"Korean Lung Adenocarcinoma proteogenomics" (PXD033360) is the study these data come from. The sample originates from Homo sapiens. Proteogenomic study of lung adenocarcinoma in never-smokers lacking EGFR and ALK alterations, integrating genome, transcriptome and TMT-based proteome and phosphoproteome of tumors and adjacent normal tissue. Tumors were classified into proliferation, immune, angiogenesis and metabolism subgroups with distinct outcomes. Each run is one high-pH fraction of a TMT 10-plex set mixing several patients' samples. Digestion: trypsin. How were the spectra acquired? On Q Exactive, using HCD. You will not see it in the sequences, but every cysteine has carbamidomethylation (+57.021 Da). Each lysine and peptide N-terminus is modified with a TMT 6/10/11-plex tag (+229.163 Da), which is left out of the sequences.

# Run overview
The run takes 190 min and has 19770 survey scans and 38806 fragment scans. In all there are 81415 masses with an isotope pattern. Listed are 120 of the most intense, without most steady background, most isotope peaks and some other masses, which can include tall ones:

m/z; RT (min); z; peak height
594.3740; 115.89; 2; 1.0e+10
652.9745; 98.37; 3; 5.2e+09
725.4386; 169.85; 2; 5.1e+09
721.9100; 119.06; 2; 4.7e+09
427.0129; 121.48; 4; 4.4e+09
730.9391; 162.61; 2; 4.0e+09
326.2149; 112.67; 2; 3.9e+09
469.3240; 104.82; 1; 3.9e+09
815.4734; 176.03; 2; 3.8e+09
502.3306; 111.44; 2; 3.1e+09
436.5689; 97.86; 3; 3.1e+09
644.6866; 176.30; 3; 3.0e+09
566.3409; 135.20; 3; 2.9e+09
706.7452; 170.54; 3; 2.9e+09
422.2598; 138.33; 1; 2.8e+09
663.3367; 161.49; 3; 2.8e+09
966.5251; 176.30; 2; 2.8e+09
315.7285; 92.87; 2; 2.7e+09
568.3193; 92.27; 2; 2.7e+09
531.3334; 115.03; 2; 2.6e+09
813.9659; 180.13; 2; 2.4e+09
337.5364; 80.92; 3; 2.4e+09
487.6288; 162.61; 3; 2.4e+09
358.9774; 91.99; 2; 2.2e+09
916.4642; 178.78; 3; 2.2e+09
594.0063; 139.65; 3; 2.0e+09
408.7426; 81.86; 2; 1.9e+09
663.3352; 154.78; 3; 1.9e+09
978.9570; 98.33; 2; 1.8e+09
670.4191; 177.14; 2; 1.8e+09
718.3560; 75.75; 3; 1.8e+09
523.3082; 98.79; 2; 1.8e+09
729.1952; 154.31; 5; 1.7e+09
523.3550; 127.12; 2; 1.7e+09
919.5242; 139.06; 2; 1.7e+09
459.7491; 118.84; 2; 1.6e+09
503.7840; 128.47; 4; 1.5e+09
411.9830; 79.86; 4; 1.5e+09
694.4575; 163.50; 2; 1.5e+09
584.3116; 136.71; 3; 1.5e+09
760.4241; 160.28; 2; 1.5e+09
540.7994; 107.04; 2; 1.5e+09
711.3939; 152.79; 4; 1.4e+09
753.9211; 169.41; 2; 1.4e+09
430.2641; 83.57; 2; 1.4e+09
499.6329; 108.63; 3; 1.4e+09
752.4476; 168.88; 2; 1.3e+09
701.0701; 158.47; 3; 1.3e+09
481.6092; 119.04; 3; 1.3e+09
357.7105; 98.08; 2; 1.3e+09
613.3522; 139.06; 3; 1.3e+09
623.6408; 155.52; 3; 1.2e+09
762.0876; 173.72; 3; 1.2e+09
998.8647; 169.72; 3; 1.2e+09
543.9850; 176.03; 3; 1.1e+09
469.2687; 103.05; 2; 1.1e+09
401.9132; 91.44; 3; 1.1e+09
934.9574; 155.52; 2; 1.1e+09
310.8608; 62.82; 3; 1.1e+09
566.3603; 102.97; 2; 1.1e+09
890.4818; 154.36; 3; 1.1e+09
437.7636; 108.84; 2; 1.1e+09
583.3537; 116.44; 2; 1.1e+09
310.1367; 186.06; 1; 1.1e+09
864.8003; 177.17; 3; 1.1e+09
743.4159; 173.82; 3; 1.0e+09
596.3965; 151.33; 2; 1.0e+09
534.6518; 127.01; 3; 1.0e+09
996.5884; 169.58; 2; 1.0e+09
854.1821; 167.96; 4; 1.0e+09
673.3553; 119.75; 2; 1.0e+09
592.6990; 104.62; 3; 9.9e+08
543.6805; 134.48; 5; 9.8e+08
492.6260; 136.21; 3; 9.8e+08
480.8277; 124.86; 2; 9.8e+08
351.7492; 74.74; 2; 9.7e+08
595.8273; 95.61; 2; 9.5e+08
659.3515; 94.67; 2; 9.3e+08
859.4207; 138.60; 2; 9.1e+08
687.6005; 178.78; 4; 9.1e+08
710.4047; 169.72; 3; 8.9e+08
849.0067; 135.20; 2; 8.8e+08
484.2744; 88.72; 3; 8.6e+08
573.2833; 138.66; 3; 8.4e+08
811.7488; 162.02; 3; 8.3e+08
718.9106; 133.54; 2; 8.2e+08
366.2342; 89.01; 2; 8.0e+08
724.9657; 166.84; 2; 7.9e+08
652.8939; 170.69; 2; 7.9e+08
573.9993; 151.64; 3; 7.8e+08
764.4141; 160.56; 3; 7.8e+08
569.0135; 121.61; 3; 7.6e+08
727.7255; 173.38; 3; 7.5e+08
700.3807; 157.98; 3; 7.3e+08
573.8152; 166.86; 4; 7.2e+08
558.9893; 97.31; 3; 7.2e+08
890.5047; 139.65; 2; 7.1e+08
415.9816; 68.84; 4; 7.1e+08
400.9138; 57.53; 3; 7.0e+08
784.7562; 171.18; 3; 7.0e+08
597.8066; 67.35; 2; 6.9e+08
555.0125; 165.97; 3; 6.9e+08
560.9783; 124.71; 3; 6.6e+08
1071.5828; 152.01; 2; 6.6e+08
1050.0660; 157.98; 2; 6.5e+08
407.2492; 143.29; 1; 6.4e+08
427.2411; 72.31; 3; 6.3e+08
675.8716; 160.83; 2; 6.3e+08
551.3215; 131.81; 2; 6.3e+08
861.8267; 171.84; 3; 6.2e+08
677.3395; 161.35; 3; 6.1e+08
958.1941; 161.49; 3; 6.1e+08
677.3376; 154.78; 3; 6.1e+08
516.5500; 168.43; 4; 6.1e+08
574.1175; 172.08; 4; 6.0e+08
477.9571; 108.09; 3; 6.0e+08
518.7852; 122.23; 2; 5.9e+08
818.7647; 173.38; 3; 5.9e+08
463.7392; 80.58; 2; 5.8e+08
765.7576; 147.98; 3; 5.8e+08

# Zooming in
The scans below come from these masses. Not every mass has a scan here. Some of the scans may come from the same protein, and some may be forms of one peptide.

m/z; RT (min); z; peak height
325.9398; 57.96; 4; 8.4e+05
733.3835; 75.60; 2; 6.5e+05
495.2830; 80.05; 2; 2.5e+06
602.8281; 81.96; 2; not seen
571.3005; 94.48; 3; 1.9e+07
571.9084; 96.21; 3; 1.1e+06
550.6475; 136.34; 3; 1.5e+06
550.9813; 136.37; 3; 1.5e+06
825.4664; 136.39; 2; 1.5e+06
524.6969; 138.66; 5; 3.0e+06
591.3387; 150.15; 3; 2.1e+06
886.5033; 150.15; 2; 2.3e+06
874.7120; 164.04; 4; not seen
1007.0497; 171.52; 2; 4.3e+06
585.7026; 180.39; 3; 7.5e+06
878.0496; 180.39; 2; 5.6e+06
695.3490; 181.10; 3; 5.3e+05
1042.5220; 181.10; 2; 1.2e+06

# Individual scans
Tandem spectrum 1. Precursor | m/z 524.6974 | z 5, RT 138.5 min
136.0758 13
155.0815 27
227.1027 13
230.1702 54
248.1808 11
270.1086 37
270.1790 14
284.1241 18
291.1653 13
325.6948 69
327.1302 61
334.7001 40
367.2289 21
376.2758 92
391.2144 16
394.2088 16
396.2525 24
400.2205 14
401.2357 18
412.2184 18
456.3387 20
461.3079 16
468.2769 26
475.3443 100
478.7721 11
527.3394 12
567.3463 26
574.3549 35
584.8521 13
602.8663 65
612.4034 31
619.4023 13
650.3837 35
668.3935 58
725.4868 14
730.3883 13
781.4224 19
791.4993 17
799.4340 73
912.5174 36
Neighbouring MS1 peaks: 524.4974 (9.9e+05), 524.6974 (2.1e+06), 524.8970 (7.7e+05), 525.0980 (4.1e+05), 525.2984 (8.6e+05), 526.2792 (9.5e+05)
Match: HTVTMIPGDGIGPELM(+15.99)LHVK (90%)
From: Isocitrate dehydrogenase [NAD] subunit gamma, mitochondrial (IDH3G, P51553)
Peak labels:
155.0815  internal-PG
227.1027  internal-PE
230.1702  intact tag
270.1086  internal-PGD
284.1241  internal-GPE
325.6948  b4-H2O++
327.1302  internal-PGDG
334.7001  b4++
367.2289  b1
376.2758  y1
391.2144  b5-H2O++
400.2205  b5++
468.2769  b2
475.3443  y2
567.3463  b3
612.4034  y3
650.3837  b4-H2O
668.3935  b4
725.4868  y4
781.4224  b5-H2O
799.4340  b5
912.5174  b6

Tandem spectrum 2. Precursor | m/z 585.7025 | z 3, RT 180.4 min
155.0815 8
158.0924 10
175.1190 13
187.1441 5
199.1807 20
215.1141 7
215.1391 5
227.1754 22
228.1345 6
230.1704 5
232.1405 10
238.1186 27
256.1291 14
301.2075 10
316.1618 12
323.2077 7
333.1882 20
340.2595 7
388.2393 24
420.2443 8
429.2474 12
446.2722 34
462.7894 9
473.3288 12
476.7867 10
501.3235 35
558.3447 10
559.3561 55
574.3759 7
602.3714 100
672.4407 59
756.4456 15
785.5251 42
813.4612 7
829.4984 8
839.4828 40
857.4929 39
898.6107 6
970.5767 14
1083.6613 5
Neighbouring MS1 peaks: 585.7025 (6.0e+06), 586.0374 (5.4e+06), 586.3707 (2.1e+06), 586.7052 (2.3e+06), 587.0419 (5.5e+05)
Match: ASITPGTILIILTGR (99%)
From: Large ribosomal subunit protein eL6 (RPL6, Q02878)
Peak labels:
155.0815  internal-PG
158.0924  y1-NH3
175.1190  y1
187.1441  internal-IT-CO
199.1807  internal-IL-CO
215.1141  y2-NH3
215.1391  internal-IT
227.1754  internal-IL
230.1704  intact tag
232.1405  y2
238.1186  internal-TPG-H2O
256.1291  internal-TPG
301.2075  b1
316.1618  y3-NH3
333.1882  y3
340.2595  internal-ILI
388.2393  b2
429.2474  y4-NH3
446.2722  y4
473.3288  a3
501.3235  b3
559.3561  y5
574.3759  a4
602.3714  b4
672.4407  y6
756.4456  b6
785.5251  y7
829.4984  a7
839.4828  b7-H2O
857.4929  b7
898.6107  y8
970.5767  b8
1083.6613  b9

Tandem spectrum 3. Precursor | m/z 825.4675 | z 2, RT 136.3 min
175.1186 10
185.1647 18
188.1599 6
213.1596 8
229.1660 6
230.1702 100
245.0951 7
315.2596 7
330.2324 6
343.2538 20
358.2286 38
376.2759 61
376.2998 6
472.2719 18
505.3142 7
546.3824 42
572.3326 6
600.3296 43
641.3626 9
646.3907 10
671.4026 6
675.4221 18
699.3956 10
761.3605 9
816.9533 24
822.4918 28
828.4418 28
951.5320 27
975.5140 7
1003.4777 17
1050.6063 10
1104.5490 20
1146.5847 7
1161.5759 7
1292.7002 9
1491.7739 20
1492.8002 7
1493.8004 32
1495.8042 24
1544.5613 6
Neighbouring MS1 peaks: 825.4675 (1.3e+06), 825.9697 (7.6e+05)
Match: QNQVEFEGLK (99%)
From: Protein bicaudal D homolog 2 (BICD2, Q8TD16)
Peak labels:
230.1702  intact tag
330.2324  a1
358.2286  b1
376.2759  y1
472.2719  b2
546.3824  y3
572.3326  a3
600.3296  b3
671.4026  a4
675.4221  y4
699.3956  b4
816.9533  p-NH3++
822.4918  y5
828.4418  b5
951.5320  y6
975.5140  b6
1050.6063  y7
1104.5490  b7
1161.5759  b8
1292.7002  y9

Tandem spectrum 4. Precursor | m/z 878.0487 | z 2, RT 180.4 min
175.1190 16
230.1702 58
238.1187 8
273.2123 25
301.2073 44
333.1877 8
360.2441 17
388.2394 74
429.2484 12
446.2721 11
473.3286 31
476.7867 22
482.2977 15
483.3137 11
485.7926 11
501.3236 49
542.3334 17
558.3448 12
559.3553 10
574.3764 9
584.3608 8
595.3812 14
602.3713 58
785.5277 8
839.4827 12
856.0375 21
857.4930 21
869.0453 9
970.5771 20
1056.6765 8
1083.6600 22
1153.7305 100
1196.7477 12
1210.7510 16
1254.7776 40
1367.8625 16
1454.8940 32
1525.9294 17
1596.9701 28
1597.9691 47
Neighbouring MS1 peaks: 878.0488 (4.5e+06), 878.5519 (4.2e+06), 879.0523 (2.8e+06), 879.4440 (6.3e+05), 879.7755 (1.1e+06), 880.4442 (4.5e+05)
The same neutral mass as scan 2, in a different charge state and at about the same time. Shared peaks include scan 2's b7, b8, b9, y1, y3, y4, y5 and y7.
Match: ASITPGTILIILTGR (99%)
From: Large ribosomal subunit protein eL6 (RPL6, Q02878)
Peak labels:
175.1190  y1
230.1702  intact tag
273.2123  a1
301.2073  b1
333.1877  y3
360.2441  a2
388.2394  b2
429.2484  y4-NH3
446.2721  y4
473.3286  a3
482.2977  internal-PGTIL
483.3137  b3-H2O
501.3236  b3
542.3334  y5-NH3
559.3553  y5
574.3764  a4
584.3608  b4-H2O
595.3812  internal-PGTILI
602.3713  b4
785.5277  y7
839.4827  b7-H2O
857.4930  b7
869.0453  p-H2O++
970.5771  b8
1056.6765  y10
1083.6600  b9
1153.7305  y11
1196.7477  b10
1254.7776  y12
1367.8625  y13
1454.8940  y14

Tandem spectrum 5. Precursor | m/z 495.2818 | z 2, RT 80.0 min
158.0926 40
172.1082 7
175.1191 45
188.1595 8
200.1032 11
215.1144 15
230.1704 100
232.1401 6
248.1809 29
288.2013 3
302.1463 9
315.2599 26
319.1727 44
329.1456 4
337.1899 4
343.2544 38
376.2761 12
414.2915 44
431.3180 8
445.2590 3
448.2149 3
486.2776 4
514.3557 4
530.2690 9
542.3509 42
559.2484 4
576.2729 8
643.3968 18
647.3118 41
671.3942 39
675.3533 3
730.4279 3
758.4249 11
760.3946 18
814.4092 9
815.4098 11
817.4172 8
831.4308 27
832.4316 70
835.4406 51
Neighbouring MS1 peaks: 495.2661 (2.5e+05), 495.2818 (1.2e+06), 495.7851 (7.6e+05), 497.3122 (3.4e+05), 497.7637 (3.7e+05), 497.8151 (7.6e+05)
Match: LAQESGR (99%)
From: Isocitrate dehydrogenase [NAD] subunit gamma, mitochondrial (IDH3G, P51553)
Peak labels:
158.0926  y1-NH3
172.1082  internal-AQ-CO
175.1191  y1
200.1032  internal-AQ
215.1144  y2-NH3
230.1704  intact tag
232.1401  y2
302.1463  y3-NH3
315.2599  a1
319.1727  y3
329.1456  internal-AQE
343.2544  b1
414.2915  b2
448.2149  y4
486.2776  p-H2O++
514.3557  a3
542.3509  b3
559.2484  y5-NH3
576.2729  y5
643.3968  a4
647.3118  y6
671.3942  b4
730.4279  a5
758.4249  b5

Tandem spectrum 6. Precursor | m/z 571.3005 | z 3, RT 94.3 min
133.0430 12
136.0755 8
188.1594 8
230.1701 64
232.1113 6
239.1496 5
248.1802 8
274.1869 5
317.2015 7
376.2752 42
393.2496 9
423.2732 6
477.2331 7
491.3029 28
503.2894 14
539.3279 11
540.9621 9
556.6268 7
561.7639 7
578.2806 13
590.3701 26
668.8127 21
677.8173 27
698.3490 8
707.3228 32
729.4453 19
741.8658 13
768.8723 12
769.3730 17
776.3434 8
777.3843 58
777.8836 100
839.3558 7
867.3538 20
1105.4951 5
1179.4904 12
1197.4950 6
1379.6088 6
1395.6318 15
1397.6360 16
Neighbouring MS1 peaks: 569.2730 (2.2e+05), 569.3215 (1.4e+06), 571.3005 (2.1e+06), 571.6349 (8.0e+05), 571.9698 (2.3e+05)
Match: SCTECVRVDK (99%)
From: Integrin beta-4 (ITGB4, P16144)
Peak labels:
133.0430  immonium C(cam)
230.1701  intact tag
317.2015  b1
376.2752  y1
423.2732  y5++
477.2331  b2
491.3029  y2
503.2894  y6++
561.7639  b7++
578.2806  b3
590.3701  y3
668.8127  b9++
698.3490  y9++
707.3228  b4
729.4453  y4-NH3
839.3558  a5
867.3538  b5
1105.4951  b7-NH3

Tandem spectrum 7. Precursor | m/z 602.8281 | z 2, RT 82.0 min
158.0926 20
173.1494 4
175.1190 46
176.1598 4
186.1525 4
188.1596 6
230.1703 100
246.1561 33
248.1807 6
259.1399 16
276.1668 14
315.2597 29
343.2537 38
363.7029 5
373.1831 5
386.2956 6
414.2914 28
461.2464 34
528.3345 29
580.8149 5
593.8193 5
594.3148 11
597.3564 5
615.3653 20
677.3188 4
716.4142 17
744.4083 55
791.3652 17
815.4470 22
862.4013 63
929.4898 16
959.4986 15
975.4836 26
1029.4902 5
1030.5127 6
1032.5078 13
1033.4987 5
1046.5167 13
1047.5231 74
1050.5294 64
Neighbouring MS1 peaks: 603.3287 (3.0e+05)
Match: LANSEANTR (99%)
From: Pleckstrin homology domain-containing family F member 2 (PLEKHF2, Q9H8W4)
Peak labels:
158.0926  y1-NH3
175.1190  y1
230.1703  intact tag
259.1399  y2-NH3
276.1668  y2
315.2597  a1
343.2537  b1
373.1831  y3-NH3
386.2956  a2
414.2914  b2
461.2464  y4
528.3345  b3
593.8193  p-H2O++
594.3148  p-NH3++
597.3564  b4-H2O
615.3653  b4
677.3188  y6
716.4142  a5
744.4083  b5
791.3652  y7
815.4470  b6
862.4013  y8
929.4898  b7

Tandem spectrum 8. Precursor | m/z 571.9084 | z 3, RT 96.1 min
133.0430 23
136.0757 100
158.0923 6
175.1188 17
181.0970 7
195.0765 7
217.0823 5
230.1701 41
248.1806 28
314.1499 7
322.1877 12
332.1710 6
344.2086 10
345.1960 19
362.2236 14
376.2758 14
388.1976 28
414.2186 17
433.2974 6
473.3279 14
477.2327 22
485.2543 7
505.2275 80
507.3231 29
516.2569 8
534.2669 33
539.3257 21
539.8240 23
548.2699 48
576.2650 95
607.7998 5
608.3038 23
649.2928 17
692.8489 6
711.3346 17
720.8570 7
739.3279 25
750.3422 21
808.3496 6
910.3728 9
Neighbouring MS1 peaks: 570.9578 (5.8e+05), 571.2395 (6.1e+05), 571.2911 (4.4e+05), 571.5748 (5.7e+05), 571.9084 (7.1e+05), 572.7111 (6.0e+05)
Match: DCAYCTDEM(+15.99)FR with an M+1 precursor (90%)
From: Integrin beta-4 (ITGB4, P16144)
Peak labels:
133.0430  immonium C(cam)
136.0757  immonium Y
158.0923  y1-NH3
175.1188  y1
217.0823  internal-TD
230.1701  intact tag
322.1877  y2
345.1960  b1
477.2327  a2
505.2275  b2
534.2669  y4-CH4SO
548.2699  a3
576.2650  b3
649.2928  y5-CH4SO
711.3346  a4
739.3279  b4
750.3422  y6-CH4SO
910.3728  y7-CH4SO

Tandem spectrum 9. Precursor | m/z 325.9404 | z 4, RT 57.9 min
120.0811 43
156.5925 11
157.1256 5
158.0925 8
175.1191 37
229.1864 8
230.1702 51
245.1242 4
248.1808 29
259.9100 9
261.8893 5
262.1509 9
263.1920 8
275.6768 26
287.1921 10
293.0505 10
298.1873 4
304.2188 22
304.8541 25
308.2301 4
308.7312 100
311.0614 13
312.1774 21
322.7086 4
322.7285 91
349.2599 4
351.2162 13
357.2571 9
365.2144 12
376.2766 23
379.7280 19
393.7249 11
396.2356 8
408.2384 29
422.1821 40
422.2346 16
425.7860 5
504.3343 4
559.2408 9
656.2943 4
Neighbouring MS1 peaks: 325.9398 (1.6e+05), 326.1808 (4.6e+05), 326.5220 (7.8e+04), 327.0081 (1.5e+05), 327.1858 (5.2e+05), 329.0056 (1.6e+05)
Match: GKPHCSR with an M+1 precursor (99%)
From: Large ribosomal subunit protein eL6 (RPL6, Q02878)
Peak labels:
158.0925  y1-NH3
175.1191  y1
230.1702  intact tag
245.1242  y2-NH3
262.1509  y2
287.1921  b1
322.7285  b2++
422.1821  y3
559.2408  y4
656.2943  y5

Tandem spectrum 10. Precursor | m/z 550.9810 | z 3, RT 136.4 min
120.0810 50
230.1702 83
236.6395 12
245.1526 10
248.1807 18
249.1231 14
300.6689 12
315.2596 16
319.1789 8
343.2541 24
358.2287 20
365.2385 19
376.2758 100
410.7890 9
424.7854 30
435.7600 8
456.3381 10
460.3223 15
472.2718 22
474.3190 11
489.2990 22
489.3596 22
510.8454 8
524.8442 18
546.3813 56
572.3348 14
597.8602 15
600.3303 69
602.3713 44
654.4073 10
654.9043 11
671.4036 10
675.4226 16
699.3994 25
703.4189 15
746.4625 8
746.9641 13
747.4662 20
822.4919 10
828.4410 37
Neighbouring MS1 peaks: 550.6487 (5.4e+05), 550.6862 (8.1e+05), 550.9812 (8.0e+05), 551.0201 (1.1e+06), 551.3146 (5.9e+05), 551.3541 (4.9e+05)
Match: QNQVEFEGLK with an M+1 precursor (99%)
From: Protein bicaudal D homolog 2 (BICD2, Q8TD16)
Peak labels:
120.0810  immonium F
230.1702  intact tag
358.2287  b1
376.2758  y1
472.2718  b2
489.3596  y2
546.3813  y3
572.3348  a3
600.3303  b3
671.4036  a4
675.4226  y4
699.3994  b4
822.4919  y5
828.4410  b5

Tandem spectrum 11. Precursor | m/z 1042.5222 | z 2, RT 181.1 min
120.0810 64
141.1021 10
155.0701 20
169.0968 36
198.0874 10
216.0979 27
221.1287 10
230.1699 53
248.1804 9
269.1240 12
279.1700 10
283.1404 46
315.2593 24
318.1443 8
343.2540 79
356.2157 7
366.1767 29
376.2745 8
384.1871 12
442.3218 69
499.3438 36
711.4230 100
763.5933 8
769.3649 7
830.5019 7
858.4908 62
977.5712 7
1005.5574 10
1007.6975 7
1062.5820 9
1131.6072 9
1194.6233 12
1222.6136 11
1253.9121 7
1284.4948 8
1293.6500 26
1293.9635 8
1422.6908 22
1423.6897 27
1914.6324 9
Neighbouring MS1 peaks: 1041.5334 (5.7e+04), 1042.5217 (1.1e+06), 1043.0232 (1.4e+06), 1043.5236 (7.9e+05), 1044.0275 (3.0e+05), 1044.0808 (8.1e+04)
Match: LVGPDFFGCAEPANTFL (99%)
From: Stromelysin-3 (MMP11, P24347)
Peak labels:
120.0810  immonium F
141.1021  internal-PA-CO
169.0968  internal-PA
198.0874  internal-NT-H2O
216.0979  internal-NT
230.1699  intact tag
279.1700  y2
283.1404  internal-PAN
315.2593  a1
343.2540  b1
384.1871  internal-PANT
442.3218  b2
499.3438  b3
711.4230  b5
830.5019  a6
858.4908  b6
977.5712  a7
1005.5574  b7
1062.5820  b8
1194.6233  a9
1222.6136  b9
1293.6500  b10
1422.6908  b11
1423.6897  b11 M+1

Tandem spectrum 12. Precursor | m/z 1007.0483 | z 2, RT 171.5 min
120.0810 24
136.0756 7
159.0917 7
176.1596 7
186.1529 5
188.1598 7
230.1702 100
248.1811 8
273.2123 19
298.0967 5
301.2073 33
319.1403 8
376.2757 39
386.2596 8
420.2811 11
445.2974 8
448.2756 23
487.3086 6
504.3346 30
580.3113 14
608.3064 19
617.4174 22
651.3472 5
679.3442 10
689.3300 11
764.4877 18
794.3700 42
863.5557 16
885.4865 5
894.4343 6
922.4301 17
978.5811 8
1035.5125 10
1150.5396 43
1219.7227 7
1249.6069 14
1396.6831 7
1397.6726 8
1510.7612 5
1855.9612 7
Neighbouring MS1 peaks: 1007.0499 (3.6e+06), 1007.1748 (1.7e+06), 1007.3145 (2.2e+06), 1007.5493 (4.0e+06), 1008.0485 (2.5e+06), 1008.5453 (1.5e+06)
Match: AFCADQLDVFLQK (99%)
From: RNA-binding protein 27 (RBM27, Q9P2N5)
Peak labels:
120.0810  immonium F
230.1702  intact tag
273.2123  a1
301.2073  b1
376.2757  y1
420.2811  a2
448.2756  b2
487.3086  y2-NH3
504.3346  y2
580.3113  a3
608.3064  b3
617.4174  y3
651.3472  a4
679.3442  b4
764.4877  y4
794.3700  b5
863.5557  y5
894.4343  a6
922.4301  b6
978.5811  y6
1035.5125  b7
1150.5396  b8
1219.7227  y8
1249.6069  b9
1396.6831  b10

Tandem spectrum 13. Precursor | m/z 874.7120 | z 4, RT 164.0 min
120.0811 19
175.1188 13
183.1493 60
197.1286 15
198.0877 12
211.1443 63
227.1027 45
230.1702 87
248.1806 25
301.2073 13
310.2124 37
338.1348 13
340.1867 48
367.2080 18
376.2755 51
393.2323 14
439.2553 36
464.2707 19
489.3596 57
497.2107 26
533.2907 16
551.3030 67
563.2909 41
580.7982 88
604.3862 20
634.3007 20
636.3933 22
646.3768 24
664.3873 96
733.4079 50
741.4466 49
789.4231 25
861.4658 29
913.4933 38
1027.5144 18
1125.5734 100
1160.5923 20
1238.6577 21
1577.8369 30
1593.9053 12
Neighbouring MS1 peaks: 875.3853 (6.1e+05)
Match: not identified

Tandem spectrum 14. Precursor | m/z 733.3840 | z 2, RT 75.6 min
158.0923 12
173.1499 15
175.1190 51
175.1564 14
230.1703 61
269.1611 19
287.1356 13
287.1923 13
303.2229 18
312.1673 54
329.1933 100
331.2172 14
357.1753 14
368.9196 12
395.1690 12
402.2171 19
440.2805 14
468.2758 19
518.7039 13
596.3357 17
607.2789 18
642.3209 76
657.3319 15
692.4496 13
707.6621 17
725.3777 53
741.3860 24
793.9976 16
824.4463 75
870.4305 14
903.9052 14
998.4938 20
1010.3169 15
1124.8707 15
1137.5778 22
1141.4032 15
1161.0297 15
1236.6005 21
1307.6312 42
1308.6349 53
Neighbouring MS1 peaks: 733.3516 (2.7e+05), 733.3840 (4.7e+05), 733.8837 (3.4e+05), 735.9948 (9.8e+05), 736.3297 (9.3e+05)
Match: THQEVPSEPGR (99%)
From: Integrin beta-4 (ITGB4, P16144)
Peak labels:
158.0923  y1-NH3
175.1190  y1
230.1703  intact tag
303.2229  a1
312.1673  y3-NH3
329.1933  y3
331.2172  b1
357.1753  internal-QEV
395.1690  internal-HQE
440.2805  a2
468.2758  b2
596.3357  b3
642.3209  y6
725.3777  b4
741.3860  y7
824.4463  b5
870.4305  y8
998.4938  y9
1137.5778  b8

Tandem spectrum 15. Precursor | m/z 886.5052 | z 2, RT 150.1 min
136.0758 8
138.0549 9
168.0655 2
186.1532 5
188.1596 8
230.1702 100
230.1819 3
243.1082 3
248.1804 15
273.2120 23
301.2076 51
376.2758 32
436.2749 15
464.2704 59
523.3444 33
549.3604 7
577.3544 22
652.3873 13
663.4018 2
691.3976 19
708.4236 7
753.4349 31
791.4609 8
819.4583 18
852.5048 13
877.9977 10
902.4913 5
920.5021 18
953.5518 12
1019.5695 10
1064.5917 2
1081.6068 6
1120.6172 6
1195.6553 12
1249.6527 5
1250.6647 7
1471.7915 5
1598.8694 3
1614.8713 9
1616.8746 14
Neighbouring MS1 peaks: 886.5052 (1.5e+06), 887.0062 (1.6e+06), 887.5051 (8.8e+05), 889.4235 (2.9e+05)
Match: AYLNQTVTEFK (99%)
From: Ubiquitin carboxyl-terminal hydrolase 47 (USP47, Q96K76)
Peak labels:
136.0758  immonium Y
230.1702  intact tag
243.1082  internal-NQ
273.2120  a1
301.2076  b1
376.2758  y1
436.2749  a2
464.2704  b2
523.3444  y2
549.3604  a3
577.3544  b3
652.3873  y3
663.4018  a4
691.3976  b4
753.4349  y4
791.4609  a5
819.4583  b5
852.5048  y5
877.9977  p-NH3++
902.4913  b6-H2O
920.5021  b6
953.5518  y6
1019.5695  b7
1064.5917  y7-NH3
1081.6068  y7
1120.6172  b8
1195.6553  y8
1249.6527  b9
1250.6647  b9 M+1
1471.7915  y10

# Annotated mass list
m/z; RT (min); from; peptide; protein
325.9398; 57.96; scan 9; GKPHCSR with an M+1 precursor; RPL6
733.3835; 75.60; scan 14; THQEVPSEPGR; ITGB4
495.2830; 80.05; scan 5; LAQESGR; IDH3G
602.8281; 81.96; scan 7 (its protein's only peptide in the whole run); LANSEANTR; PLEKHF2 (rests on one peptide)
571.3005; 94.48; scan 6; SCTECVRVDK; ITGB4
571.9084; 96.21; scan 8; DCAYCTDEM(+15.99)FR with an M+1 precursor; ITGB4
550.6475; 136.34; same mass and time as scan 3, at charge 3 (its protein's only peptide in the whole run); QNQVEFEGLK; BICD2 (rests on one peptide)
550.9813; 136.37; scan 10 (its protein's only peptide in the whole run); QNQVEFEGLK with an M+1 precursor; BICD2 (rests on one peptide)
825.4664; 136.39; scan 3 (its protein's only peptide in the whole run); QNQVEFEGLK; BICD2 (rests on one peptide)
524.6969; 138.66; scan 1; HTVTMIPGDGIGPELM(+15.99)LHVK; IDH3G
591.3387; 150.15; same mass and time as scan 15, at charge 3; AYLNQTVTEFK; USP47
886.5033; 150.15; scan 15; AYLNQTVTEFK; USP47
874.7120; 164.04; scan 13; unlabelled; -
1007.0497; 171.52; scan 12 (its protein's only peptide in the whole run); AFCADQLDVFLQK; RBM27 (rests on one peptide)
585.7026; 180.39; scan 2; ASITPGTILIILTGR; RPL6
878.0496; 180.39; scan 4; ASITPGTILIILTGR; RPL6
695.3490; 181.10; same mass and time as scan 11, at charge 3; LVGPDFFGCAEPANTFL; MMP11
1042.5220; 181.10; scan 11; LVGPDFFGCAEPANTFL; MMP11

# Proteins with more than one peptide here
- Scans 1 and 5: 2 peptides of Isocitrate dehydrogenase [NAD] subunit gamma, mitochondrial (IDH3G, P51553). These scans cover residues 55-74 and 207-213 of its 393 residues.
- Scans 2, 4 and 9: 2 peptides of Large ribosomal subunit protein eL6 (RPL6, Q02878). These scans cover residues 40-46 and 142-156 of its 288 residues.
- Scans 6, 8 and 14: 3 peptides of Integrin beta-4 (ITGB4, P16144). These scans cover residues 37-57 and 1215-1225 of its 1822 residues.